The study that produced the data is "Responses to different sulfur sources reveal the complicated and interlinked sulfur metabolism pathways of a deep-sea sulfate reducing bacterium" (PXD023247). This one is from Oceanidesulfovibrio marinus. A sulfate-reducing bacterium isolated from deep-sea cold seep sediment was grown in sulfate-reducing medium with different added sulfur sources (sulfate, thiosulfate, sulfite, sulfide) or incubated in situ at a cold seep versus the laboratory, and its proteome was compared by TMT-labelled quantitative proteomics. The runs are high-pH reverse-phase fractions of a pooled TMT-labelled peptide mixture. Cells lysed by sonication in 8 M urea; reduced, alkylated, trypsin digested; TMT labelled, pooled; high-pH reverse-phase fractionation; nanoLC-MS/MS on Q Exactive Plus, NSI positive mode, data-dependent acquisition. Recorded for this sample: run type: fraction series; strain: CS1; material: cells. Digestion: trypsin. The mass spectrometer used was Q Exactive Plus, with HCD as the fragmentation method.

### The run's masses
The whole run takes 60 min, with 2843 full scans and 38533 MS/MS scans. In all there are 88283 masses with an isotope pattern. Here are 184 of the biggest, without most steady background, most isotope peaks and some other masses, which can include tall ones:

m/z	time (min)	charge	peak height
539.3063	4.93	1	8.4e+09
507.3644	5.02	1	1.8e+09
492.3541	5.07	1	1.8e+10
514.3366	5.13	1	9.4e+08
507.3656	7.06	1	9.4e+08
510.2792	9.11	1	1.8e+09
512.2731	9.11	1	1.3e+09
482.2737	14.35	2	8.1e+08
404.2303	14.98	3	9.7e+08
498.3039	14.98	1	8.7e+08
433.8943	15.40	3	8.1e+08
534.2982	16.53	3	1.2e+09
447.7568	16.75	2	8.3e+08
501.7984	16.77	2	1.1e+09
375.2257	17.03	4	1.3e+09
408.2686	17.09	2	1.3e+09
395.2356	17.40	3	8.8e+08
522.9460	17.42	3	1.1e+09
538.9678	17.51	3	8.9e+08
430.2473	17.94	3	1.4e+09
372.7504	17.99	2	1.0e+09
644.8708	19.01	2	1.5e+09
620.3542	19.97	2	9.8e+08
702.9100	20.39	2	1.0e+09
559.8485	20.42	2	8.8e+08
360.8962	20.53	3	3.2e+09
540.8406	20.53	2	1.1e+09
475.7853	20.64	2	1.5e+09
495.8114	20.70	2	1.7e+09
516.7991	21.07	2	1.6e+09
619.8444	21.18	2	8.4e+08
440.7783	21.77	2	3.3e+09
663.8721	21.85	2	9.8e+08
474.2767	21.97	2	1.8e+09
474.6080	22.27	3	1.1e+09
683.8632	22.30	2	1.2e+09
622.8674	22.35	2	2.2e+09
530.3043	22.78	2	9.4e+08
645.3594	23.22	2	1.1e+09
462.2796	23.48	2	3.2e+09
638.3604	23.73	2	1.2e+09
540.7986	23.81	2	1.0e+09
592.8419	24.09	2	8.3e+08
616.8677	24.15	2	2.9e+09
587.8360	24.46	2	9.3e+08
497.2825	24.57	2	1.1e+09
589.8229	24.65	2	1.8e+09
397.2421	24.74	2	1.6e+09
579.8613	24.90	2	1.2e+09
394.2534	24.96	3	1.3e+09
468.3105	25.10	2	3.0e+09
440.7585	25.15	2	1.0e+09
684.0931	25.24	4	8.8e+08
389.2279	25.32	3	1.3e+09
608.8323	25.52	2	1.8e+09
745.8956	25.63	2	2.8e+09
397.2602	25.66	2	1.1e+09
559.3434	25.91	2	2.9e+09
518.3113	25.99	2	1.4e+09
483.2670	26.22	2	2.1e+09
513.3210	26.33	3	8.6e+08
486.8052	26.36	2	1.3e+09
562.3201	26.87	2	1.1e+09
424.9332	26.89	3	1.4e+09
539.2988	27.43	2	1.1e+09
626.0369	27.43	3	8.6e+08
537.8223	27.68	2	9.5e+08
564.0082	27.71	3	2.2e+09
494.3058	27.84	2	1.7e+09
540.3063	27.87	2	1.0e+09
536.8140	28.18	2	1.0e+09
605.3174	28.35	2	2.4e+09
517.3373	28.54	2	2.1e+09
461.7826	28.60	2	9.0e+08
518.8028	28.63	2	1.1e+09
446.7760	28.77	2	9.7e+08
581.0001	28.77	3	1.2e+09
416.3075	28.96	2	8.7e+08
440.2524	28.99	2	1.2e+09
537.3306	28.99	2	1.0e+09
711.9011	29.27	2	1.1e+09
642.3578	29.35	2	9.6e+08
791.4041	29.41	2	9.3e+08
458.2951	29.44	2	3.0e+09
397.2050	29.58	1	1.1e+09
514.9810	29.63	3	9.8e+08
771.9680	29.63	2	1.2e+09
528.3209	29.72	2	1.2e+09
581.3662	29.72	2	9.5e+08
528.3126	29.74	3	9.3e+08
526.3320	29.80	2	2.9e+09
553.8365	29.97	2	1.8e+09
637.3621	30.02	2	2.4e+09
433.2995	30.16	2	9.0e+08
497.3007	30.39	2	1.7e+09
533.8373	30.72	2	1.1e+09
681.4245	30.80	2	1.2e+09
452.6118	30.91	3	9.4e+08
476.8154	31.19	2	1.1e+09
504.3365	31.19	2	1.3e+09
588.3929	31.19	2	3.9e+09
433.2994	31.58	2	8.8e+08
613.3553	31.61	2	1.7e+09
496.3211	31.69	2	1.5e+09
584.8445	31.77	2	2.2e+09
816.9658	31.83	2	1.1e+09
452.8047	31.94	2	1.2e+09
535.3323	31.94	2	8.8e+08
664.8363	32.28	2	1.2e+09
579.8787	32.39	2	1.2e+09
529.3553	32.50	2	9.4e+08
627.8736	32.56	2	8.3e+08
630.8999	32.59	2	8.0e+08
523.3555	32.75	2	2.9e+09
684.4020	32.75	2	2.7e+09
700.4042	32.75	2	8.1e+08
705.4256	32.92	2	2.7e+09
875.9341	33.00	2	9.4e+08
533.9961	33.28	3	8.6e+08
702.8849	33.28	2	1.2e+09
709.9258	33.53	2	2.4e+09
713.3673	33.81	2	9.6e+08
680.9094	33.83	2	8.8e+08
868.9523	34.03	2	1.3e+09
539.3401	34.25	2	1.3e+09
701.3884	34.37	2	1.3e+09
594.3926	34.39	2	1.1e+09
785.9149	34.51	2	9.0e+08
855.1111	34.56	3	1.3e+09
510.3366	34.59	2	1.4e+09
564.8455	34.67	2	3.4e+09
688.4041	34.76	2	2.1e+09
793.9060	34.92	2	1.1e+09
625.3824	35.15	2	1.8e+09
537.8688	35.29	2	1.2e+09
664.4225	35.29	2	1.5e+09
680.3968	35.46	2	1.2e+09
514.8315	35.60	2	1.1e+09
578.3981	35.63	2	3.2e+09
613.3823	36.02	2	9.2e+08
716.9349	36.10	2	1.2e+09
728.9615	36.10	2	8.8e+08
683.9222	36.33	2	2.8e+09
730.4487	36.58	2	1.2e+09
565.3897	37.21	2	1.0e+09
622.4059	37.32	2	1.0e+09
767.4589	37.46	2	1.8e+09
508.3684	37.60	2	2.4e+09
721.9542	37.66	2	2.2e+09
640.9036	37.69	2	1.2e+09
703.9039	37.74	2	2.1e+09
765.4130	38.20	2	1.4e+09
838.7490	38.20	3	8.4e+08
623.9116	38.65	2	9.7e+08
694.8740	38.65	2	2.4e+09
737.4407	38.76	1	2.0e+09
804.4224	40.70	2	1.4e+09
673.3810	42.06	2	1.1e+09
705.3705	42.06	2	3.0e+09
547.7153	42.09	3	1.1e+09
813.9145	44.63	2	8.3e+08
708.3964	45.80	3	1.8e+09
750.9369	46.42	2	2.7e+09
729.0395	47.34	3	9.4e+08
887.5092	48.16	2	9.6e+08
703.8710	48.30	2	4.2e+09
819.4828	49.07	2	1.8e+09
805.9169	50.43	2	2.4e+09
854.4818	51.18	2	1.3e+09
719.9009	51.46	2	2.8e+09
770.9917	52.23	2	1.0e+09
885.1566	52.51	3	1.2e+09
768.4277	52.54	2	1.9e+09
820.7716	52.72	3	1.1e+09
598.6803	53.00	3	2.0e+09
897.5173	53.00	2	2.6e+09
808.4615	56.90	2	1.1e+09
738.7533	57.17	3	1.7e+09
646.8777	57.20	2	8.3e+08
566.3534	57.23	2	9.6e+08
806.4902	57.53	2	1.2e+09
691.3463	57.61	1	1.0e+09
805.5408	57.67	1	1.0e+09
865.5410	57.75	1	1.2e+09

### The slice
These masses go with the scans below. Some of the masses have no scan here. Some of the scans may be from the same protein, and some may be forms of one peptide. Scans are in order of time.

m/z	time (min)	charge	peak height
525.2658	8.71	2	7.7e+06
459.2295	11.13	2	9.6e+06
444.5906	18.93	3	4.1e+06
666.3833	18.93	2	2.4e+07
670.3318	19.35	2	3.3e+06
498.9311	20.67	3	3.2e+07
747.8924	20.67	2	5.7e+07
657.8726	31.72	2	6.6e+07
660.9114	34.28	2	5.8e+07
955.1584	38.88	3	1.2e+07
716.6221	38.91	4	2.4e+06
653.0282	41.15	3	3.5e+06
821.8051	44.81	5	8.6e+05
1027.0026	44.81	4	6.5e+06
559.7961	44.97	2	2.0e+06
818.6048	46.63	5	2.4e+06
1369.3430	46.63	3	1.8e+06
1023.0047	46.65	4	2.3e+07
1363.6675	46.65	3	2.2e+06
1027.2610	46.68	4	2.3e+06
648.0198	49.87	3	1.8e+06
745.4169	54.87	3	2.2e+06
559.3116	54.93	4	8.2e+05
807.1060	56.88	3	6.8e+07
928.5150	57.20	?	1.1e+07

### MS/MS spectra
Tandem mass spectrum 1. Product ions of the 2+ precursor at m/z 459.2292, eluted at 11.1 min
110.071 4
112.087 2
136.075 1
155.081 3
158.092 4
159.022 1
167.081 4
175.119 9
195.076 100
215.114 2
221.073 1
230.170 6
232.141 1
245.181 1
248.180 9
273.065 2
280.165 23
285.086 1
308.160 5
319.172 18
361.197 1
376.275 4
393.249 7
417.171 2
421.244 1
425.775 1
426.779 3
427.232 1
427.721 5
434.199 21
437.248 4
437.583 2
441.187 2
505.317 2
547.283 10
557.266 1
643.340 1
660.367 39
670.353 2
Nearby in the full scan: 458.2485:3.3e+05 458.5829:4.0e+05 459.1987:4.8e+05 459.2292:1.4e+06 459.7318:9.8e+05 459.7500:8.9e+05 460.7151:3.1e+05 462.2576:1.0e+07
Interpreted peaks: no ion series assigned
Best hit: unassigned

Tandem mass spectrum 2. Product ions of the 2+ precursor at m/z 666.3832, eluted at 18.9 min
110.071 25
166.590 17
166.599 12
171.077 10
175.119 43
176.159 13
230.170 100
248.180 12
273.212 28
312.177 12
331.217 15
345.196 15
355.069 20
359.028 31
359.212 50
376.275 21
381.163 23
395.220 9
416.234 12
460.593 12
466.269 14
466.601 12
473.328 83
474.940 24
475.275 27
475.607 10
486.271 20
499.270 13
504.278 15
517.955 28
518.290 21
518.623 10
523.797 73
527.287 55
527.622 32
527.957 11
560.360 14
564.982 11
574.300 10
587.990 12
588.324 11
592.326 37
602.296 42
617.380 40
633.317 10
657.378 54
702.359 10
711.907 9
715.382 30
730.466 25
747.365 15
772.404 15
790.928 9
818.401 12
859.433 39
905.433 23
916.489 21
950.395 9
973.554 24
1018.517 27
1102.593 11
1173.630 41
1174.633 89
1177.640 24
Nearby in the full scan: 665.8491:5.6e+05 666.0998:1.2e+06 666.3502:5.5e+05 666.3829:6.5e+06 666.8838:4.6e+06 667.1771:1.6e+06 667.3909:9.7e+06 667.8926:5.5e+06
Interpreted peaks: 376.275: y1 +K[+229.1629] | 473.328: y2 +P | 560.360: y3 +S | 617.380: y4 +G | 730.466: y5 +L | 973.554: y8 +GGE | 359.212: b1 +[+229.1629]-E | 416.234: b2 +G | 602.296: b4 +GE | 715.382: b5 +L | 772.404: b6 +G | 859.433: b7 +S | 331.217: a1 | 574.300: a4 | 657.378: parent-H2O²⁺ | 230.170: tag ion
Best hit: [+229.1629]-EGGELGSPK[+229.1629]
Probability correct: 0.99
Source protein: YnbE family lipoprotein (E8L03_02085, A0ABX6NDG0)

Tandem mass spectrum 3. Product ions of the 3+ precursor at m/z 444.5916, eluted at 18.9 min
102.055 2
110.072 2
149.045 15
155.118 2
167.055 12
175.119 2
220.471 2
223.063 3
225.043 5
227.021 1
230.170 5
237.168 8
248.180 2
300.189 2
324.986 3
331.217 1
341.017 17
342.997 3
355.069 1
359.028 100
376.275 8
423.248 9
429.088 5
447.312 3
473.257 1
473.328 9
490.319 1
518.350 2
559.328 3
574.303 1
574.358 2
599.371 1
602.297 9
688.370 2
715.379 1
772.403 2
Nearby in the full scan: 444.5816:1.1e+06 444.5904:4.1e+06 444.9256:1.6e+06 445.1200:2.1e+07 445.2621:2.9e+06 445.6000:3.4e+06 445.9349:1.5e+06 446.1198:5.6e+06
Same neutral mass as scan 2, in a different charge state and at about the same time. Recurring here: that scan's b4, b5, b6, y1 and y2.
Interpreted peaks: 376.275: y1 +K[+229.1629] | 473.328: y2 +P | 237.168: y2²⁺ | 473.257: b3 +[+229.1629]-EGG | 602.297: b4 +E | 715.379: b5 +L | 772.403: b6 +G | 599.371: y4-H2O | 300.189: y4-H2O²⁺ | 331.217: a1 | 574.303: a4 | 102.055: immonium E | 230.170: tag ion
Best hit: [+229.1629]-EGGELGSPK[+229.1629]
Probability correct: 0.99
Source protein: YnbE family lipoprotein (E8L03_02085, A0ABX6NDG0)

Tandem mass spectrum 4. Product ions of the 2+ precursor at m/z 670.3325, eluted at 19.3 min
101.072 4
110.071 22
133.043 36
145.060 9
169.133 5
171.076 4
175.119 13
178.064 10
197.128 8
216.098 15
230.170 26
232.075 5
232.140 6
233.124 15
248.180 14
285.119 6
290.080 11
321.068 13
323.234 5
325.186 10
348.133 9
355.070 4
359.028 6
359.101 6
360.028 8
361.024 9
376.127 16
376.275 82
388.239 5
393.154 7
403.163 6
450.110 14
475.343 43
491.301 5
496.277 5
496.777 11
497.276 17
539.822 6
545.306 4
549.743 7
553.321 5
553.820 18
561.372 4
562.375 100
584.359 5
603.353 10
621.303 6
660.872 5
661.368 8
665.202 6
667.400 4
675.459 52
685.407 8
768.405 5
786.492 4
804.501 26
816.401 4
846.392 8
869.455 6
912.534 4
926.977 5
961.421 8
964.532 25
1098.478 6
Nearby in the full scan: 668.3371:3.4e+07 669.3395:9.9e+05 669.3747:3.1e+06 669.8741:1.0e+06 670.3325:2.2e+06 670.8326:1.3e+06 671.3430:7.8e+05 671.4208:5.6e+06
Interpreted peaks: 376.275: y1 +K[+229.1629] | 475.343: y2 +V | 562.375: y3 +S | 675.459: y4 +L | 804.501: y5 +E | 964.532: y6 +C[+57.0215] | 145.060: b2 +SG | 216.098: b3 +A | 376.127: b4 +C[+57.0215] | 665.202: b6 +C[+57.0215]E | 786.492: y5-H2O | 348.133: a4 | 232.075: int. AC[+57.0215] | 290.080: int. C[+57.0215]E | 321.068: int. C[+57.0215]C[+57.0215] | 403.163: int. C[+57.0215]EL | 450.110: int. C[+57.0215]C[+57.0215]E | 133.043: immonium C(cam) | 230.170: tag ion
Best hit: SGAC[+57.0215]C[+57.0215]ELSVK[+229.1629]
Probability correct: 0.99
Source protein: histidine kinase (DQK91_16685, A0A6P1ZCE0)

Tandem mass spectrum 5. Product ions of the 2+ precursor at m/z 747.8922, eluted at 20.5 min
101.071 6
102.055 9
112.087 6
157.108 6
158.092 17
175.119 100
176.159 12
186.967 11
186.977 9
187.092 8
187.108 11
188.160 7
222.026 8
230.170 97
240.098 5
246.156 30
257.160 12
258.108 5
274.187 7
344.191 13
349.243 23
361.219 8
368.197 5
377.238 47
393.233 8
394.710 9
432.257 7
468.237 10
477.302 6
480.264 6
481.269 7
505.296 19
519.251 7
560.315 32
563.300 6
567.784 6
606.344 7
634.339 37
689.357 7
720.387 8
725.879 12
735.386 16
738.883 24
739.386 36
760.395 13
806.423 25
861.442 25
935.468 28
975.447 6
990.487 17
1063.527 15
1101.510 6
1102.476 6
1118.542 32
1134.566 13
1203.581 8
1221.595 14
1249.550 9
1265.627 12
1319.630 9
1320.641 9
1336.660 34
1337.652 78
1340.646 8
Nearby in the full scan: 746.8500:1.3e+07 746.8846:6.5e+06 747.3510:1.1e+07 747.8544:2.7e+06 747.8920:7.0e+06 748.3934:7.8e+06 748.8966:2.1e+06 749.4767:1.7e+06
Interpreted peaks: 175.119: y1 +R | 274.187: y2 +V | 361.219: y3 +S | 432.257: y4 +A | 560.315: y5 +Q | 689.357: y6 +E | 760.395: y7 +A | 861.442: y8 +T | 990.487: y9 +E | 1118.542: y10 +Q | 377.238: b1 +[+229.1629]-F | 505.296: b2 +Q | 634.339: b3 +E | 735.386: b4 +T | 806.423: b5 +A | 935.468: b6 +E | 1063.527: b7 +Q | 1134.566: b8 +A | 1221.595: b9 +S | 157.108: y1-H2O | 158.092: y1-NH3 | 257.160: y2-NH3 | 344.191: y3-NH3 | 1101.510: y10-NH3 | 1203.581: b9-H2O | 349.243: a1 | 477.302: a2 | 606.344: a3 | 738.883: parent-H2O²⁺ | 187.108: int. SV | 240.098: int. QE-H2O | 258.108: int. QE | 101.071: immonium Q | 102.055: immonium E | 112.087: immonium R-NH3 | 230.170: tag ion | 739.386: parent-H2O²⁺ iso1
Best hit: [+229.1629]-FQETAEQASVR
Probability correct: 0.99
Source protein: histidine kinase (DQK91_16685, A0A6P1ZCE0)

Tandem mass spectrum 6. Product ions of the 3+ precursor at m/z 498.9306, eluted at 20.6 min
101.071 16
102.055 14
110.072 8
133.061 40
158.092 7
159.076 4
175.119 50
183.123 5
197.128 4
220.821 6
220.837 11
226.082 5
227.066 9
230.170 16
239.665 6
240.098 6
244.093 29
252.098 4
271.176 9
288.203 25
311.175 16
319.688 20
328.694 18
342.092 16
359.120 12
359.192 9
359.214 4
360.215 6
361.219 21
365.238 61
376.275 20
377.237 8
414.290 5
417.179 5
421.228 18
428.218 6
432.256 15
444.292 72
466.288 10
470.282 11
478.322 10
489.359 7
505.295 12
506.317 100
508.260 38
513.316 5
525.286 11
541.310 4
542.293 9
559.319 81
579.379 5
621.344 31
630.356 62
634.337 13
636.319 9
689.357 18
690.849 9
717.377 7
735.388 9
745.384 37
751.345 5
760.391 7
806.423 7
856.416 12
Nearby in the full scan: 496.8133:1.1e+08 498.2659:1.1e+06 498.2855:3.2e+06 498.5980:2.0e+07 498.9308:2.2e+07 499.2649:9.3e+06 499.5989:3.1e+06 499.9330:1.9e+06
The same neutral mass as scan 5, in a different charge state and at about the same time. Shared peaks include that scan's b3, b4, b5, y1, y3, y4, y6 and y7.
Interpreted peaks: 175.119: y1 +R | 361.219: y3 +SV | 432.256: y4 +A | 689.357: y6 +EQ | 760.391: y7 +A | 377.237: b1 +[+229.1629]-F | 505.295: b2 +Q | 634.337: b3 +E | 735.388: b4 +T | 806.423: b5 +A | 158.092: y1-NH3 | 717.377: b4-H2O | 101.071: immonium Q | 102.055: immonium E | 230.170: tag ion
Best hit: [+229.1629]-FQETAEQASVR
Probability correct: 0.99
Source protein: histidine kinase (DQK91_16685, A0A6P1ZCE0)

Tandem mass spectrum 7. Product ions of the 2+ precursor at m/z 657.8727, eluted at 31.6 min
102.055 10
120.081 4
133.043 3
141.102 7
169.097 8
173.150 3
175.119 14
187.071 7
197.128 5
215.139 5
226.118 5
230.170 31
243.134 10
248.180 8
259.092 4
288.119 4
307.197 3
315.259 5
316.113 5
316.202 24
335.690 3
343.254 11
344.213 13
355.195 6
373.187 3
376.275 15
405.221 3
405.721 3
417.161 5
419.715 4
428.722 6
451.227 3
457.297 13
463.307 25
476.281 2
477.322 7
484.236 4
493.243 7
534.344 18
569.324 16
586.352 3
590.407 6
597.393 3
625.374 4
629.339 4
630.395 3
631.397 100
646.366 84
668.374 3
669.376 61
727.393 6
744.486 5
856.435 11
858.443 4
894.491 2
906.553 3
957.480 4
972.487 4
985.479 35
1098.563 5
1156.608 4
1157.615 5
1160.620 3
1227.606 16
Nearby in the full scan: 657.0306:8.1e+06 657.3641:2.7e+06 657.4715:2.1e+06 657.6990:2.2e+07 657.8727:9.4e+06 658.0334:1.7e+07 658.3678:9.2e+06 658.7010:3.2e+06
Interpreted peaks: 175.119: y1 +R | 646.366: y5 | 858.443: y7 +PD | 972.487: y8 +N | 343.254: b1 +[+229.1629]-L | 457.297: b2 +N | 669.376: b4 +PD | 894.491: b6 +PQ | 629.339: y5-NH3 | 315.259: a1 | 373.187: int. PQF | 120.081: immonium F | 230.170: tag ion
Best hit: [+229.1629]-LNPDPQFVR
Probability correct: 0.70
Other candidates: other [0.30]
Source protein: Heterodisulfide reductase subunit E (DQK91_00245, A0A6P1ZPE2), if the peptide is right

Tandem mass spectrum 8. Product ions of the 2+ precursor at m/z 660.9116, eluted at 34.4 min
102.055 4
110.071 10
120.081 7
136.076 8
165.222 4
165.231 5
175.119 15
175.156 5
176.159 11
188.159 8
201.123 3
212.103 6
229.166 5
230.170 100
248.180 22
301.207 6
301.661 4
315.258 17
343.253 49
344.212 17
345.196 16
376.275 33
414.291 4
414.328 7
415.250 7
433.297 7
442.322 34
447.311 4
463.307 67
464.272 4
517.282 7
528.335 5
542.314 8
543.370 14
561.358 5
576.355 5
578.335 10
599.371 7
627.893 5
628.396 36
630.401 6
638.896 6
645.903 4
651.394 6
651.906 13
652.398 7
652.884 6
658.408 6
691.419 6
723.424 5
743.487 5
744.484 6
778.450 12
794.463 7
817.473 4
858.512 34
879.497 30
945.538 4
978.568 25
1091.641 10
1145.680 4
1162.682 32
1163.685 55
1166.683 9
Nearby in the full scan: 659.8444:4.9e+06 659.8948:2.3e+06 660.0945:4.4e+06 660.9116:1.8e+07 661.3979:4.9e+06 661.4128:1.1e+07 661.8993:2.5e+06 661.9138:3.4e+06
Interpreted peaks: 376.275: y1 +K[+229.1629] | 463.307: y2 +S | 578.335: y3 +D | 691.419: y4 +L | 778.450: y5 +S | 879.497: y6 +T | 978.568: y7 +V | 343.253: b1 +[+229.1629]-L | 442.322: b2 +V | 543.370: b3 +T | 630.401: b4 +S | 743.487: b5 +L | 858.512: b6 +D | 945.538: b7 +S | 315.258: a1 | 414.328: a2 | 651.906: parent-H2O²⁺ | 652.398: parent-NH3²⁺ | 201.123: int. VT | 230.170: tag ion
Best hit: [+229.1629]-LVTSLDSK[+229.1629]
Probability correct: 0.99
Source protein: histidine kinase (DQK91_16685, A0A6P1ZCE0)
Likely co-fragmented peptide: [+229.1629]-NALAFAEK[+229.1629] (2+), giving 415.250: b2 | 528.335: b3 | 576.355: y3 | 599.371: b4 | 723.424: y4 | 794.463: y5 | 817.473: b6

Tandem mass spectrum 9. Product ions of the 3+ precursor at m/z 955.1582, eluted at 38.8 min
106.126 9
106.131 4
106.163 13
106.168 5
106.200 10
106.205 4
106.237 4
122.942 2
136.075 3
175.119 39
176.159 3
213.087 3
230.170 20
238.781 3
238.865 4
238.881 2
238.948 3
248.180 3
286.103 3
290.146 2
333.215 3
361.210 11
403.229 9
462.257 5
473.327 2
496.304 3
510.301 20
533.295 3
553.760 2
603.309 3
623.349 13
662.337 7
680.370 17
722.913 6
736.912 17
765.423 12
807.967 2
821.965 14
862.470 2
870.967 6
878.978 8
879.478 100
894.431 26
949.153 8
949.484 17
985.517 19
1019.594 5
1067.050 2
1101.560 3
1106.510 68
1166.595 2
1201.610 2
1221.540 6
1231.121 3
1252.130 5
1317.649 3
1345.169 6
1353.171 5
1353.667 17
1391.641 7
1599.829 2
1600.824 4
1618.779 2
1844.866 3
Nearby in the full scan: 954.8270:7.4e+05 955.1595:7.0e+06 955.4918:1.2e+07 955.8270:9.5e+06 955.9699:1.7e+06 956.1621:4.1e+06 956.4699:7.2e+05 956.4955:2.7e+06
Interpreted peaks: 175.119: y1 +R | 290.146: y2 +D | 403.229: y3 +L | 603.309: y5 +AE | 894.431: y7 +YQ | 1106.510: y9 +PD | 553.760: y9²⁺ | 1221.540: y10 +D | 1391.641: y12 +GL | 1618.779: y14 +NL | 1844.866: y16 +PE | 1101.560: y17²⁺ +K[+229.1629] | 1201.610: y19²⁺ +AE | 1252.130: y20²⁺ +T | 361.210: b1 +[+229.1629]-M | 462.257: b2 +T | 533.295: b3 +A | 662.337: b4 +E | 1019.594: b5 +K[+229.1629] | 510.301: b5²⁺ | 623.349: b7²⁺ +PE | 680.370: b8²⁺ +N | 736.912: b9²⁺ +L | 765.423: b10²⁺ +G | 821.965: b11²⁺ +L | 879.478: b12²⁺ +D | 985.517: b14²⁺ +PD | 1067.050: b15²⁺ +Y | 1166.595: b17²⁺ +QA | 1231.121: b18²⁺ +E | 1345.169: b20²⁺ +LD | 870.967: b12-NH3²⁺ | 333.215: a1 | 949.153: parent-H2O³⁺ | 949.484: parent-NH3³⁺ | 213.087: int. DP | 136.075: immonium Y | 230.170: tag ion
Best hit: [+229.1629]-MTAEK[+229.1629]PENLGLDPDYQAELDR
Probability correct: 0.99
Source protein: histidine kinase (DQK91_16685, A0A6P1ZCE0)

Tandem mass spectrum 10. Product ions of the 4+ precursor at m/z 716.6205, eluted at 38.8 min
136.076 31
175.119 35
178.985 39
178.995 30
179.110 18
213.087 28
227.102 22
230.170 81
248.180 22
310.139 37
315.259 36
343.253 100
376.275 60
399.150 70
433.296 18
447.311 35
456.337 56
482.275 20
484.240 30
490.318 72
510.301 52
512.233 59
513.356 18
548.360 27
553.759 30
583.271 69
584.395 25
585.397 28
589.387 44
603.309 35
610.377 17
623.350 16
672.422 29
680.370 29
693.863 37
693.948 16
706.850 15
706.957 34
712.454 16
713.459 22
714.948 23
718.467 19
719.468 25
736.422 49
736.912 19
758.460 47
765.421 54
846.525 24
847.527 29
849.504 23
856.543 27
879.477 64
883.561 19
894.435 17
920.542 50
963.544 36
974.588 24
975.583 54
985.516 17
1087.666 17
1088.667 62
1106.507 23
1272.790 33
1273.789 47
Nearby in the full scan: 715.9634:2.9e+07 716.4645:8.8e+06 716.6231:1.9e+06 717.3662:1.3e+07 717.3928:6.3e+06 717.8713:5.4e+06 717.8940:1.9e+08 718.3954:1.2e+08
Same neutral mass as scan 9, at another charge and at about the same time. Shared peaks include that scan's b10²⁺, b12²⁺, b14²⁺, y1, y5, y7, y9 and y9²⁺.
Interpreted peaks: 175.119: y1 +R | 603.309: y5 | 894.435: y7 +YQ | 1106.507: y9 +PD | 553.759: y9²⁺ | 510.301: b5²⁺ | 623.350: b7²⁺ +PE | 680.370: b8²⁺ +N | 736.912: b9²⁺ +L | 765.421: b10²⁺ +G | 879.477: b12²⁺ +LD | 985.516: b14²⁺ +PD | 136.076: immonium Y | 230.170: tag ion
Best hit: [+229.1629]-MTAEK[+229.1629]PENLGLDPDYQAELDR
Probability correct: 0.90
Source protein: histidine kinase (DQK91_16685, A0A6P1ZCE0)
Likely co-fragmented peptide: [+229.1629]-ILGAGAGITAK[+229.1629] (2+), giving 376.275: y1 | 447.311: y2 | 456.337: b2 | 513.356: b3 | 548.360: y3 | 584.395: b4 | 712.454: b6 | 718.467: y5 | 846.525: y7 | 974.588: y9 | 1087.666: y10

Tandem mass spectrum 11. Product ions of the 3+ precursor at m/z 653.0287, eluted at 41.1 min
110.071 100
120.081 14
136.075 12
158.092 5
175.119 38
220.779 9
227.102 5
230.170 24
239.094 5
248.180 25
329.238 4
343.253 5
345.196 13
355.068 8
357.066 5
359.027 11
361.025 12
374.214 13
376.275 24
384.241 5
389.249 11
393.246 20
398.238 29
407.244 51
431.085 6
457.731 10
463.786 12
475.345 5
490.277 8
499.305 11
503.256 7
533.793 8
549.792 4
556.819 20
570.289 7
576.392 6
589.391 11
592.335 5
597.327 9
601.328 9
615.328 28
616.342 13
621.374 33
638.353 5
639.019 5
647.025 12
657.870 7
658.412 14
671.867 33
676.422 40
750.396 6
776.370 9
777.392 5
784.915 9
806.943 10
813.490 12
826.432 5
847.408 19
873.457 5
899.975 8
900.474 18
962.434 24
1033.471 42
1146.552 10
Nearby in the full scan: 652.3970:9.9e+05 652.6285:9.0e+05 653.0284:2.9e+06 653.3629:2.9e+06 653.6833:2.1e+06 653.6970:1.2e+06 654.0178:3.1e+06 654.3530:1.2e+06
Interpreted peaks: no ion series assigned
Best hit: unidentified
Part of the spectrum fits: [+229.1629]-LFVSHIADAC[+57.0215]LEGAAR (3+), giving 175.119: y1 | 374.214: y4 | 503.256: y5 | 589.391: b3 | 616.342: y6 | 676.422: b4 | 776.370: y7 | 847.408: y8 | 962.434: y9 | 1033.471: y10 | 1146.552: y11

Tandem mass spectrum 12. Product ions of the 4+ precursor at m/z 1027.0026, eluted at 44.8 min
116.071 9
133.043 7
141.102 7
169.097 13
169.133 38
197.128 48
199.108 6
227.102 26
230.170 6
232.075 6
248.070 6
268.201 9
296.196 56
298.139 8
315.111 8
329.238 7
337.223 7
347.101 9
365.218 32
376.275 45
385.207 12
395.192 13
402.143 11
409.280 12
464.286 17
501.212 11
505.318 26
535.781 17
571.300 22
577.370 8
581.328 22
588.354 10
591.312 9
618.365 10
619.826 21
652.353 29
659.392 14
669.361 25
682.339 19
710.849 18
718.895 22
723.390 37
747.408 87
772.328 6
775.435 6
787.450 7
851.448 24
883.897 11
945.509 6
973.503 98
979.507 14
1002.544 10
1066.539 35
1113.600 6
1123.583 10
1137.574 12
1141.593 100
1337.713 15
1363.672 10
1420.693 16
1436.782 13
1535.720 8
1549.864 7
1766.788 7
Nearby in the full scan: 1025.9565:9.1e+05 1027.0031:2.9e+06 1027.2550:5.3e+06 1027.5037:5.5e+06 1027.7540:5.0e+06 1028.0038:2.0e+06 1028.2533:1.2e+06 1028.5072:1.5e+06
Interpreted peaks: 376.275: y1 +K[+229.1629] | 505.318: y2 +E | 652.353: y3 +M[+15.9949] | 723.390: y4 +A | 851.448: y5 +Q | 979.507: y6 +Q | 1066.539: y7 +S | 1137.574: y8 +A | 1363.672: y10 +PE | 682.339: y10²⁺ | 1420.693: y11 +G | 710.849: y11²⁺ | 1535.720: y12 +D | 1766.788: y14 +C[+57.0215]A | 883.897: y14²⁺ | 329.238: b1 +[+229.1629]-V | 618.365: b4 +TST | 747.408: b5 +E | 973.503: b7 +PE | 1141.593: b9 +PA | 1337.713: b11 +PV | 1436.782: b12 +V | 1549.864: b13 +L | 588.354: y3-CH4SO | 659.392: y4-CH4SO | 787.450: y5-CH4SO | 1002.544: y7-CH4SO | 1123.583: b9-H2O | 945.509: a7 | 1113.600: a9 | 141.102: int. PA-CO | 169.097: int. PA | 169.133: int. PV-CO | 197.128: int. PV | 199.108: int. EP-CO | 227.102: int. EP | 232.075: int. C[+57.0215]A | 248.070: int. SC[+57.0215] | 296.196: int. PVV | 298.139: int. EPA | 347.101: int. C[+57.0215]AD | 365.218: int. PAPV | 385.207: int. VLGD | 395.192: int. PEPA | 409.280: int. PVVL | 464.286: int. PAPVV | 577.370: int. PAPVVL | 581.328: int. PVVLGD | 591.312: int. PEPAPV | 133.043: immonium C(cam) | 230.170: tag ion
Best hit: [+229.1629]-VTSTEPEPAPVVLGDVSC[+57.0215]ATVC[+57.0215]ADGPEASQQAM[+15.9949]EK[+229.1629]
Probability correct: 0.99
Source protein: Amphi-Trp domain-containing protein (DQK91_00580, A0A6P1ZMD8)

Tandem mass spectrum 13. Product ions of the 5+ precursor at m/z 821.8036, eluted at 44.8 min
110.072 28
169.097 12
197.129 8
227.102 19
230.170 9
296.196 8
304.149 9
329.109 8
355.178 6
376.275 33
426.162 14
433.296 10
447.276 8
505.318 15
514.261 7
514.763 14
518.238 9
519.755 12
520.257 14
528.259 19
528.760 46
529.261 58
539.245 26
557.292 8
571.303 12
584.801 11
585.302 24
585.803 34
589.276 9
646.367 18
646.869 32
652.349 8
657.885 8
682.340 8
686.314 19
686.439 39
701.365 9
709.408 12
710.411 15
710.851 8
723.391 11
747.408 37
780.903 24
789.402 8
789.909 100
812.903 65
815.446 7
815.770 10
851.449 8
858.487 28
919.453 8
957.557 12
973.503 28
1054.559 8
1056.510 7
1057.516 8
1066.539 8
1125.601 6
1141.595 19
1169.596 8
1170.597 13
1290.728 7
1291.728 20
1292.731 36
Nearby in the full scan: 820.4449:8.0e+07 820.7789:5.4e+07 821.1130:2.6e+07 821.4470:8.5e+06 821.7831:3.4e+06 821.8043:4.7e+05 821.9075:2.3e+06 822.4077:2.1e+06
Same neutral mass as scan 12, in a different charge state and at about the same time. Shared peaks include that scan's y1, y2, y3, y4, y5, y7, y10²⁺ and y11²⁺.
Interpreted peaks: 376.275: y1 +K[+229.1629] | 505.318: y2 +E | 652.349: y3 +M[+15.9949] | 723.391: y4 +A | 851.449: y5 +Q | 1066.539: y7 +SQ | 682.340: y10²⁺ +PEA | 710.851: y11²⁺ +G | 747.408: b5 | 973.503: b7 +PE | 1141.595: b9 +PA | 230.170: tag ion
Best hit: [+229.1629]-VTSTEPEPAPVVLGDVSC[+57.0215]ATVC[+57.0215]ADGPEASQQAM[+15.9949]EK[+229.1629]
Probability correct: 0.90
Source protein: Amphi-Trp domain-containing protein (DQK91_00580, A0A6P1ZMD8)

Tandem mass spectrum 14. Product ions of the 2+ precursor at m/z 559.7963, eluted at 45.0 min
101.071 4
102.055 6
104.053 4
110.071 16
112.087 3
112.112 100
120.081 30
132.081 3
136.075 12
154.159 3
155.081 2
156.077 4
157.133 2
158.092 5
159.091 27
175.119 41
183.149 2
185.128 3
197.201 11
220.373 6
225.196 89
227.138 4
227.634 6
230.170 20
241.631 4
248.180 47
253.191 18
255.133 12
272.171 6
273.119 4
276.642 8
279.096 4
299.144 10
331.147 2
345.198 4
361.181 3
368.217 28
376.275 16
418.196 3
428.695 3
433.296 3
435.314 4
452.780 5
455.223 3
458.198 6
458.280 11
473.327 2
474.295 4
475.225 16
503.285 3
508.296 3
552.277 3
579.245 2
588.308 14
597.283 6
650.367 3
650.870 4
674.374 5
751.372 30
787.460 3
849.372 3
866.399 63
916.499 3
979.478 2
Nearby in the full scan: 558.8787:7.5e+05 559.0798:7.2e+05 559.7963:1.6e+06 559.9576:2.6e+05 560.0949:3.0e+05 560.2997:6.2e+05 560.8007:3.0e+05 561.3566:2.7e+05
Interpreted peaks: no ion series assigned
Best hit: unknown

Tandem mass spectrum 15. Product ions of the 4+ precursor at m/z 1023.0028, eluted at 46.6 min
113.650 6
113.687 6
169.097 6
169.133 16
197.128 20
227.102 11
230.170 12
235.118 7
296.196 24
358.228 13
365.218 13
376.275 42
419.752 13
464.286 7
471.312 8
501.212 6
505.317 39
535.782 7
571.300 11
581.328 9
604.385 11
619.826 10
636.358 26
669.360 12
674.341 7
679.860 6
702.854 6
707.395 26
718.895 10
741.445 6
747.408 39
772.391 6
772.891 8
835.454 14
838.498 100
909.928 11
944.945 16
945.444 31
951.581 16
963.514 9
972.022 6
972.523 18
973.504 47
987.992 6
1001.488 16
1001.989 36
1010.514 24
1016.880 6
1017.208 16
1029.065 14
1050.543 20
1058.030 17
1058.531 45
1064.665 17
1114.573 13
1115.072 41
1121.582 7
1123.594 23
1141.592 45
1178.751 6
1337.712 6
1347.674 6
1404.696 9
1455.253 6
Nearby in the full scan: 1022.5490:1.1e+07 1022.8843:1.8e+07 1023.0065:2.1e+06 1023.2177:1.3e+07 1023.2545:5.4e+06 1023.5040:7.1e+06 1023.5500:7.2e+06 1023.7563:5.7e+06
Relative to scan 12, the neutral mass is about 16.00 Da lighter. The peaks in common include that scan's b5, b7, b9, b11, y1 and y2. Shifted by that mass: scan 12's y3 to 636.358, y4 to 707.395, y5 to 835.454, y6 to 963.514, y7 to 1050.543.
Interpreted peaks: 376.275: y1 +K[+229.1629] | 505.317: y2 +E | 636.358: y3 +M | 707.395: y4 +A | 835.454: y5 +Q | 963.514: y6 +Q | 1050.543: y7 +S | 1121.582: y8 +A | 1347.674: y10 +PE | 674.341: y10²⁺ | 1404.696: y11 +G | 702.854: y11²⁺ | 747.408: b5 | 973.504: b7 +PE | 1141.592: b9 +PA | 1337.712: b11 +PV | 296.196: int. PVV | 365.218: int. PAPV | 464.286: int. PAPVV | 581.328: int. PVVLGD | 230.170: tag ion
Best hit: [+229.1629]-VTSTEPEPAPVVLGDVSC[+57.0215]ATVC[+57.0215]ADGPEASQQAMEK[+229.1629]
Probability correct: 0.90
Source protein: Amphi-Trp domain-containing protein (DQK91_00580, A0A6P1ZMD8)

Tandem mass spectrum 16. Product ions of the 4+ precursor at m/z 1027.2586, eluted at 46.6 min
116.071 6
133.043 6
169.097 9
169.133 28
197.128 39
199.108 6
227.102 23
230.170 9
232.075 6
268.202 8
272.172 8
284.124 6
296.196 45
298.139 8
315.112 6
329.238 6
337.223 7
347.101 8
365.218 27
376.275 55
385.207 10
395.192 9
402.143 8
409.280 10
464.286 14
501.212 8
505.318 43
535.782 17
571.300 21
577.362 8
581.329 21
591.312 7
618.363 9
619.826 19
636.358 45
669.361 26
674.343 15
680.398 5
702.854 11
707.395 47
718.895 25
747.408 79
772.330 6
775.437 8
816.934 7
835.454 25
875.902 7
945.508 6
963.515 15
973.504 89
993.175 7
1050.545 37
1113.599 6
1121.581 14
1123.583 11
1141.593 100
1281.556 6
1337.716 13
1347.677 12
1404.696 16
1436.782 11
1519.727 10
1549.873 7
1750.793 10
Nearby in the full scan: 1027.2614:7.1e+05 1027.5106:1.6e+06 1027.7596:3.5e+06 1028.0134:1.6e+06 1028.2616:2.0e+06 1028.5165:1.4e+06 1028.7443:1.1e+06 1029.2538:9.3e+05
Interpreted peaks: 376.275: y1 +K[+229.1629] | 505.318: y2 +E | 636.358: y3 +M | 707.395: y4 +A | 835.454: y5 +Q | 963.515: y6 +Q | 1050.545: y7 +S | 1121.581: y8 +A | 329.238: b1 +[+229.1629]-V | 618.363: b4 +TST | 747.408: b5 +E | 973.504: b7 +PE | 1141.593: b9 +PA | 1337.716: b11 +PV | 1436.782: b12 +V | 1549.873: b13 +L | 945.508: y6-H2O | 1123.583: b9-H2O | 1113.599: a9 | 169.097: int. PA | 169.133: int. PV-CO | 197.128: int. PV | 199.108: int. EP-CO | 227.102: int. EP | 232.075: int. C[+57.0215]A | 296.196: int. PVV | 298.139: int. EPA | 347.101: int. C[+57.0215]AD | 365.218: int. PAPV | 385.207: int. VLGD | 395.192: int. PEPA | 409.280: int. PVVL | 464.286: int. PAPVV | 581.329: int. PVVLGD | 591.312: int. PEPAPV | 133.043: immonium C(cam) | 230.170: tag ion
Best hit: [+229.1629]-VTSTEPEPAPVVLGDVSC[+57.0215]ATVC[+57.0215]ADGP[+15.9949]EASQQAMEK[+229.1629] selected as M+1
Probability correct: 0.90
Source protein: Amphi-Trp domain-containing protein (DQK91_00580, A0A6P1ZMD8)

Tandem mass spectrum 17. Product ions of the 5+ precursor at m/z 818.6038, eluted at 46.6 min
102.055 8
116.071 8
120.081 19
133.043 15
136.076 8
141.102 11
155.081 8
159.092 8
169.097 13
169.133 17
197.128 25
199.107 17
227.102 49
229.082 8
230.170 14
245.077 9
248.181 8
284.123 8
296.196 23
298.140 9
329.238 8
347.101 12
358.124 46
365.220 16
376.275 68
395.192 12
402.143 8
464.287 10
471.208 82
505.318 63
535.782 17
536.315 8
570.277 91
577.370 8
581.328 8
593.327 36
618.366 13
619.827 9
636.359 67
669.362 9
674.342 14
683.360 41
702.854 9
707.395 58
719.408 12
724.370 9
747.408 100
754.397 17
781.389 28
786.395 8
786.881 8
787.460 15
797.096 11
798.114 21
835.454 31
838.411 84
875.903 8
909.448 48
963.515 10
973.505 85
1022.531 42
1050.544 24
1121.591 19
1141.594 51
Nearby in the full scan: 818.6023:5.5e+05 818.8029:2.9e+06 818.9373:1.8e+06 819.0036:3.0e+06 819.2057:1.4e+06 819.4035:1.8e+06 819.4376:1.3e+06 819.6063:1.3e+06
The same neutral mass as scan 15, at another charge and at about the same time. Shared peaks include scan 15's y3, y4, y5, y6, y7, y8, y10²⁺ and y11²⁺.
Interpreted peaks: 376.275: y1 +K[+229.1629] | 505.318: y2 +E | 636.359: y3 +M | 707.395: y4 +A | 835.454: y5 +Q | 963.515: y6 +Q | 1050.544: y7 +S | 1121.591: y8 +A | 674.342: y10²⁺ +PE | 702.854: y11²⁺ +G | 875.903: y14²⁺ +C[+57.0215]AD | 329.238: b1 +[+229.1629]-V | 618.366: b4 +TST | 747.408: b5 +E | 973.505: b7 +PE | 1141.594: b9 +PA | 786.881: y13-H2O²⁺ | 284.123: int. GPE | 296.196: int. PVV | 298.140: int. EPA | 347.101: int. C[+57.0215]AD | 365.220: int. PAPV | 395.192: int. PEPA | 464.287: int. PAPVV | 577.370: int. PAPVVL | 581.328: int. PVVLGD | 102.055: immonium E | 133.043: immonium C(cam) | 230.170: tag ion
Best hit: [+229.1629]-VTSTEPEPAPVVLGDVSC[+57.0215]ATVC[+57.0215]ADGPEASQQAMEK[+229.1629]
Probability correct: 0.90
Source protein: Amphi-Trp domain-containing protein (DQK91_00580, A0A6P1ZMD8)

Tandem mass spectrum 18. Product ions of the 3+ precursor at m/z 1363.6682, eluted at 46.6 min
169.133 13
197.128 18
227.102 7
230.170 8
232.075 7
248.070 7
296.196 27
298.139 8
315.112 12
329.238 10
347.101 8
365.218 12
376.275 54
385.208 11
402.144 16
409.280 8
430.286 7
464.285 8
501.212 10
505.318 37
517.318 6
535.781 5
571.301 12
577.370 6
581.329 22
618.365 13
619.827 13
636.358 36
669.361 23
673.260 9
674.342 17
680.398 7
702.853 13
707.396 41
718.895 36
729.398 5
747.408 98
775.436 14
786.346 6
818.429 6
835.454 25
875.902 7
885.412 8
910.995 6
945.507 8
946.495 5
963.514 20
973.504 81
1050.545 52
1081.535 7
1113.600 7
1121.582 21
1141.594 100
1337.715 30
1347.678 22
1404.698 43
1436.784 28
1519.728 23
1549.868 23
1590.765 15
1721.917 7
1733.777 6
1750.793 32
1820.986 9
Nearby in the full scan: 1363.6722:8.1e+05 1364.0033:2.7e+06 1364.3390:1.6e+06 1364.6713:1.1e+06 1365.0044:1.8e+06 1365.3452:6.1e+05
The same neutral mass as scan 17, in a different charge state and at about the same time. Recurring here: scan 17's y4, y5, y6, y7, y8, y10²⁺, y11²⁺ and y14²⁺.
Interpreted peaks: 376.275: y1 +K[+229.1629] | 505.318: y2 +E | 636.358: y3 +M | 707.396: y4 +A | 835.454: y5 +Q | 963.514: y6 +Q | 1050.545: y7 +S | 1121.582: y8 +A | 1347.678: y10 +PE | 674.342: y10²⁺ | 1404.698: y11 +G | 702.853: y11²⁺ | 1519.728: y12 +D | 1590.765: y13 +A | 1750.793: y14 +C[+57.0215] | 875.902: y14²⁺ | 329.238: b1 +[+229.1629]-V | 430.286: b2 +T | 517.318: b3 +S | 618.365: b4 +T | 747.408: b5 +E | 973.504: b7 +PE | 1141.594: b9 +PA | 1337.715: b11 +PV | 1436.784: b12 +V | 1549.868: b13 +L | 1721.917: b15 +GD | 1820.986: b16 +V | 818.429: y5-NH3 | 945.507: y6-H2O | 946.495: y6-NH3 | 1733.777: y14-NH3 | 729.398: b5-H2O | 1113.600: a9 | 169.133: int. PV-CO | 197.128: int. PV | 227.102: int. EP | 232.075: int. C[+57.0215]A | 248.070: int. SC[+57.0215] | 296.196: int. PVV | 298.139: int. EPA | 347.101: int. C[+57.0215]AD | 365.218: int. PAPV | 385.208: int. VLGD | 409.280: int. PVVL | 464.285: int. PAPVV | 577.370: int. PAPVVL | 581.329: int. PVVLGD | 230.170: tag ion
Best hit: [+229.1629]-VTSTEPEPAPVVLGDVSC[+57.0215]ATVC[+57.0215]ADGPEASQQAMEK[+229.1629]
Probability correct: 0.99
Source protein: Amphi-Trp domain-containing protein (DQK91_00580, A0A6P1ZMD8)

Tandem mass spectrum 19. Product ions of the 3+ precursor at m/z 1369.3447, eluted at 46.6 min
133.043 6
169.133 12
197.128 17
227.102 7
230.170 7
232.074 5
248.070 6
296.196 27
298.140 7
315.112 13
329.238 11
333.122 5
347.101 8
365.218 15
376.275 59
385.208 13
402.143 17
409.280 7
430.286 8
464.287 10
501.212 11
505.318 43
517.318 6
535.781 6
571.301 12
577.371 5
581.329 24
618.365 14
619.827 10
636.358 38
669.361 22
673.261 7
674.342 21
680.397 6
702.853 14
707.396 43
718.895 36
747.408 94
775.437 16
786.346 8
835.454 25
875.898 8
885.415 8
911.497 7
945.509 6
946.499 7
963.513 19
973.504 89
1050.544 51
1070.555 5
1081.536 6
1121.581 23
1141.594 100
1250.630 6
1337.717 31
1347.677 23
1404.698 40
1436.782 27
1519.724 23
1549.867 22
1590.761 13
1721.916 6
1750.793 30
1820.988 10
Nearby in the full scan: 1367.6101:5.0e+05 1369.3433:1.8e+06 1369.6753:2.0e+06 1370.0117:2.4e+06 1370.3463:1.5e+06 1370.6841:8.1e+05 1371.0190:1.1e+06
Interpreted peaks: 376.275: y1 +K[+229.1629] | 505.318: y2 +E | 636.358: y3 +M | 707.396: y4 +A | 835.454: y5 +Q | 963.513: y6 +Q | 1050.544: y7 +S | 1121.581: y8 +A | 1250.630: y9 +E | 329.238: b1 +[+229.1629]-V | 430.286: b2 +T | 517.318: b3 +S | 618.365: b4 +T | 747.408: b5 +E | 973.504: b7 +PE | 1070.555: b8 +P | 1141.594: b9 +A | 1337.717: b11 +PV | 1436.782: b12 +V | 1549.867: b13 +L | 1721.916: b15 +GD | 1820.988: b16 +V | 945.509: y6-H2O | 169.133: int. PV-CO | 197.128: int. PV | 227.102: int. EP | 232.074: int. C[+57.0215]A | 248.070: int. SC[+57.0215] | 296.196: int. PVV | 298.140: int. EPA | 315.112: int. C[+57.0215]AT-H2O | 333.122: int. C[+57.0215]AT | 347.101: int. C[+57.0215]AD | 365.218: int. PAPV | 385.208: int. VLGD | 409.280: int. PVVL | 464.287: int. PAPVV | 577.371: int. PAPVVL | 581.329: int. PVVLGD | 133.043: immonium C(cam) | 230.170: tag ion
Best hit: [+229.1629]-VTSTEPEPAPVVLGDVSC[+57.0215]ATVC[+57.0215]ADGP[+15.9949]EASQQAMEK[+229.1629] selected as M+1
Probability correct: 0.90
Source protein: Amphi-Trp domain-containing protein (DQK91_00580, A0A6P1ZMD8)

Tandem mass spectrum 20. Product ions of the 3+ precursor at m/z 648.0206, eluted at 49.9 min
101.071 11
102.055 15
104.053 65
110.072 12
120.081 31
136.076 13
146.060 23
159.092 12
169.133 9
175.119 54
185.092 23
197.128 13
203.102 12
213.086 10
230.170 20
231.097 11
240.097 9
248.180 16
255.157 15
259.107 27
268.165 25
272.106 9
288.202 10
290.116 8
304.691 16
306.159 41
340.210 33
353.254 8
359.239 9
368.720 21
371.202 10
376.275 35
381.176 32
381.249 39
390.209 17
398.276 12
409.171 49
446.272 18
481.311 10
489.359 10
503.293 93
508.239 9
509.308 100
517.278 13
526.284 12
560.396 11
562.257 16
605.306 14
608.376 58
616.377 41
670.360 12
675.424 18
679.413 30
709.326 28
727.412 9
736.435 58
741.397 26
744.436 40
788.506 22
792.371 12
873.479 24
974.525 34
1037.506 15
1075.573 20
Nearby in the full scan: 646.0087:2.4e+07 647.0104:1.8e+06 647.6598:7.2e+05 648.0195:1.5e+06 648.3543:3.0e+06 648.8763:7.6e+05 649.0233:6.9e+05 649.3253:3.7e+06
Interpreted peaks: no ion series assigned
Best hit: unassigned

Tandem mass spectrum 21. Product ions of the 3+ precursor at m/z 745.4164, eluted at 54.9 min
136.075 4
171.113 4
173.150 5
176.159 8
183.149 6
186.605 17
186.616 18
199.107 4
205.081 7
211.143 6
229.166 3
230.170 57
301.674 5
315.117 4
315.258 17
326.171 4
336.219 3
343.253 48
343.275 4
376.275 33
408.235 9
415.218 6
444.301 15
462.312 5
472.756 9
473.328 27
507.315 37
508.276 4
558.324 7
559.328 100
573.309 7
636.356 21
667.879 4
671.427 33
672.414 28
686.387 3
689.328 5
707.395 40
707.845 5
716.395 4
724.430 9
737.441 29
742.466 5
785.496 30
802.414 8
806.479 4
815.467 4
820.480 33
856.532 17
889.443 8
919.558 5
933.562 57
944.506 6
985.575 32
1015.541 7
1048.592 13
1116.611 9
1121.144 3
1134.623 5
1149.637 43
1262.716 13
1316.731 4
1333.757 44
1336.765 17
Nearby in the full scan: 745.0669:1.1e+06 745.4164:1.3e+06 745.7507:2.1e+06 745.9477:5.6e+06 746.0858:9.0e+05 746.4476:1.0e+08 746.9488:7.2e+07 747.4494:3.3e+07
Interpreted peaks: 376.275: y1 +K[+229.1629] | 473.328: y2 +P | 671.427: y4 +PT | 336.219: y4²⁺ | 742.466: y5 +A | 343.253: b1 +[+229.1629]-L | 716.395: b4 +QNM | 815.467: b5 +V | 944.506: b6 +E | 1015.541: b7 +A | 315.258: a1 | 136.075: immonium Y | 230.170: tag ion
Best hit: [+229.1629]-LQNMVEALSNYAPTPK[+229.1629]
Probability correct: 0.99
Source protein: histidine kinase (DQK91_16685, A0A6P1ZCE0)

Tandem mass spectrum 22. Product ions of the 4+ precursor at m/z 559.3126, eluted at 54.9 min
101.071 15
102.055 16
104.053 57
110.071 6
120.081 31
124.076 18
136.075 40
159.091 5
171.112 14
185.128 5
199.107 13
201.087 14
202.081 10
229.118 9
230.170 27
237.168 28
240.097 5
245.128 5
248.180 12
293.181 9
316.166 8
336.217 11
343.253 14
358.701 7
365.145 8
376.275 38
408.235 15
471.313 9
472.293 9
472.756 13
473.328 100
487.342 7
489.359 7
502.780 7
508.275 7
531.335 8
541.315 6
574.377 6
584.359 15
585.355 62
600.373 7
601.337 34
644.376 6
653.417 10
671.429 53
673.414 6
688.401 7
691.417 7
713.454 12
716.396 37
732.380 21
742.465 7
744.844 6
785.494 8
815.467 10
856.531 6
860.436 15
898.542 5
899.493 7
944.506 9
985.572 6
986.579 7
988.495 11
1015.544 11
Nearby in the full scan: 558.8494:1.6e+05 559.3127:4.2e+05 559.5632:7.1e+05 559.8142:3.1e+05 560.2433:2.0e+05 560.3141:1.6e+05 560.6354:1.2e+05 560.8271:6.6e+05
Same neutral mass as scan 21, at another charge and at about the same time. Shared peaks include scan 21's b5, b6, b7, y1, y2, y4, y4²⁺ and y5.
Interpreted peaks: 376.275: y1 +K[+229.1629] | 473.328: y2 +P | 237.168: y2²⁺ | 574.377: y3 +T | 671.429: y4 +P | 336.217: y4²⁺ | 742.465: y5 +A | 343.253: b1 +[+229.1629]-L | 471.313: b2 +Q | 585.355: b3 +N | 716.396: b4 +M | 815.467: b5 +V | 944.506: b6 +E | 1015.544: b7 +A | 653.417: y4-H2O | 601.337: y9-H2O²⁺ | 688.401: a4 | 171.112: int. PT-CO | 185.128: int. AL | 199.107: int. PT | 201.087: int. EA | 202.081: int. SN | 229.118: int. VE | 365.145: int. SNY | 101.071: immonium Q | 102.055: immonium E | 104.053: immonium M | 136.075: immonium Y | 230.170: tag ion
Best hit: [+229.1629]-LQNMVEALSNYAPTPK[+229.1629]
Probability correct: 0.99
Source protein: histidine kinase (DQK91_16685, A0A6P1ZCE0)

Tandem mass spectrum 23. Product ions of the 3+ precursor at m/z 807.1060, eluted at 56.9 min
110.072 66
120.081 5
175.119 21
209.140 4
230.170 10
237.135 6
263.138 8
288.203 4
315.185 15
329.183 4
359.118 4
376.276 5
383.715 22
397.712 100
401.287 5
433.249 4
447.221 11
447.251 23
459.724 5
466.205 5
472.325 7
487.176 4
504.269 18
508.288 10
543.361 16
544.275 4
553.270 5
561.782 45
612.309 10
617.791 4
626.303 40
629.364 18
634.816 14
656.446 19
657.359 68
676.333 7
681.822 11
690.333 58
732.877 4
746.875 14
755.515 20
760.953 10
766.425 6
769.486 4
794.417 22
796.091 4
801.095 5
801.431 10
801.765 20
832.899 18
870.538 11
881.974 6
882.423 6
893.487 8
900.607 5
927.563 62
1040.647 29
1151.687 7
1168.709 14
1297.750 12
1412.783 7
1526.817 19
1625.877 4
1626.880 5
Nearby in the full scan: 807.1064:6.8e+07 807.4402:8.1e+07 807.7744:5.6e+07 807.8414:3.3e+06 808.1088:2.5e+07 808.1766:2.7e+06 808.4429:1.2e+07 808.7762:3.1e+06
Interpreted peaks: 175.119: y1 +R | 288.203: y2 +I | 401.287: y3 +L | 472.325: y4 +A | 543.361: y5 +A | 656.446: y6 +I | 755.515: y7 +V | 870.538: y8 +D | 927.563: y9 +G | 1040.647: y10 +L | 1168.709: y11 +Q | 1297.750: y12 +E | 1412.783: y13 +D | 1526.817: y14 +N | 1625.877: y15 +V | 881.974: y16²⁺ +H | 447.221: b2 +[+229.1629]-GC[+57.0215] | 544.275: b3 +P | 657.359: b4 +I | 794.417: b5 +H | 397.712: b5²⁺ | 893.487: b6 +V | 447.251: b6²⁺ | 504.269: b7²⁺ +N | 561.782: b8²⁺ +D | 626.303: b9²⁺ +E | 690.333: b10²⁺ +Q | 746.875: b11²⁺ +L | 832.899: b13²⁺ +GD | 1151.687: y11-NH3 | 553.270: b8-NH3²⁺ | 617.791: b9-NH3²⁺ | 681.822: b10-NH3²⁺ | 629.364: a4 | 766.425: a5 | 801.095: parent-H2O³⁺ | 801.431: parent-NH3³⁺ | 209.140: int. HV-CO | 237.135: int. HV | 359.118: int. NDE | 466.205: int. HVND | 487.176: int. NDEQ | 110.072: immonium H | 230.170: tag ion | 801.765: parent-NH3³⁺ iso1 | 1626.880: y15 iso1
Best hit: [+229.1629]-GC[+57.0215]PIHVNDEQLGDVIAALIR
Probability correct: 0.99
Source protein: histidine kinase (DQK91_16685, A0A6P1ZCE0)

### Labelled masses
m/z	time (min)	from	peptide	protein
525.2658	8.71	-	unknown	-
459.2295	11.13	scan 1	unknown	-
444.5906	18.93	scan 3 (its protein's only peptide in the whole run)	[+229.1629]-EGGELGSPK[+229.1629]	YnbE family lipoprotein (A0ABX6NDG0) (rests on one peptide)
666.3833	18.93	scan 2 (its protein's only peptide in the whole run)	[+229.1629]-EGGELGSPK[+229.1629]	YnbE family lipoprotein (A0ABX6NDG0) (rests on one peptide)
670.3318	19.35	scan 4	SGAC[+57.0215]C[+57.0215]ELSVK[+229.1629]	histidine kinase (A0A6P1ZCE0)
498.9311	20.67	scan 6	[+229.1629]-FQETAEQASVR	histidine kinase (A0A6P1ZCE0)
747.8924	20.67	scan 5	[+229.1629]-FQETAEQASVR	histidine kinase (A0A6P1ZCE0)
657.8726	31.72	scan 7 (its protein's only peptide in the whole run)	[+229.1629]-LNPDPQFVR (uncertain)	Heterodisulfide reductase subunit E (A0A6P1ZPE2), if the peptide is right (rests on one peptide)
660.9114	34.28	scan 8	[+229.1629]-LVTSLDSK[+229.1629]	histidine kinase (A0A6P1ZCE0)
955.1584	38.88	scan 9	[+229.1629]-MTAEK[+229.1629]PENLGLDPDYQAELDR	histidine kinase (A0A6P1ZCE0)
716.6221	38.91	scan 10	[+229.1629]-MTAEK[+229.1629]PENLGLDPDYQAELDR	histidine kinase (A0A6P1ZCE0)
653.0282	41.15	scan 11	unknown	-
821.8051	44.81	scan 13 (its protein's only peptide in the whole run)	[+229.1629]-VTSTEPEPAPVVLGDVSC[+57.0215]ATVC[+57.0215]ADGPEASQQAM[+15.9949]EK[+229.1629]	Amphi-Trp domain-containing protein (A0A6P1ZMD8) (rests on one peptide)
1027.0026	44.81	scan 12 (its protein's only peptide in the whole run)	[+229.1629]-VTSTEPEPAPVVLGDVSC[+57.0215]ATVC[+57.0215]ADGPEASQQAM[+15.9949]EK[+229.1629]	Amphi-Trp domain-containing protein (A0A6P1ZMD8) (rests on one peptide)
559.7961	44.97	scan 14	unknown	-
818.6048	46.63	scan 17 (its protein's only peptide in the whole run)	[+229.1629]-VTSTEPEPAPVVLGDVSC[+57.0215]ATVC[+57.0215]ADGPEASQQAMEK[+229.1629]	Amphi-Trp domain-containing protein (A0A6P1ZMD8) (rests on one peptide)
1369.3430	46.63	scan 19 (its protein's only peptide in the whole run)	[+229.1629]-VTSTEPEPAPVVLGDVSC[+57.0215]ATVC[+57.0215]ADGP[+15.9949]EASQQAMEK[+229.1629] selected as M+1	Amphi-Trp domain-containing protein (A0A6P1ZMD8) (rests on one peptide)
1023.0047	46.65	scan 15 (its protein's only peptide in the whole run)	[+229.1629]-VTSTEPEPAPVVLGDVSC[+57.0215]ATVC[+57.0215]ADGPEASQQAMEK[+229.1629]	Amphi-Trp domain-containing protein (A0A6P1ZMD8) (rests on one peptide)
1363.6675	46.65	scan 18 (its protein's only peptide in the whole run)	[+229.1629]-VTSTEPEPAPVVLGDVSC[+57.0215]ATVC[+57.0215]ADGPEASQQAMEK[+229.1629]	Amphi-Trp domain-containing protein (A0A6P1ZMD8) (rests on one peptide)
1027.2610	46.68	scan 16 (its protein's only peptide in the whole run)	[+229.1629]-VTSTEPEPAPVVLGDVSC[+57.0215]ATVC[+57.0215]ADGP[+15.9949]EASQQAMEK[+229.1629] selected as M+1	Amphi-Trp domain-containing protein (A0A6P1ZMD8) (rests on one peptide)
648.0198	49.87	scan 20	unknown	-
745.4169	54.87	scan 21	[+229.1629]-LQNMVEALSNYAPTPK[+229.1629]	histidine kinase (A0A6P1ZCE0)
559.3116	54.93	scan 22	[+229.1629]-LQNMVEALSNYAPTPK[+229.1629]	histidine kinase (A0A6P1ZCE0)
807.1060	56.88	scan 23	[+229.1629]-GC[+57.0215]PIHVNDEQLGDVIAALIR	histidine kinase (A0A6P1ZCE0)
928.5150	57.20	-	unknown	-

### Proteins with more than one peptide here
- Scans 4, 5, 6, 8, 9, 10, 21, 22 and 23: 6 peptides of histidine kinase (DQK91_16685, A0A6P1ZCE0). These scans cover residues 144-180, 198-236 and 255-264 of its 331 residues.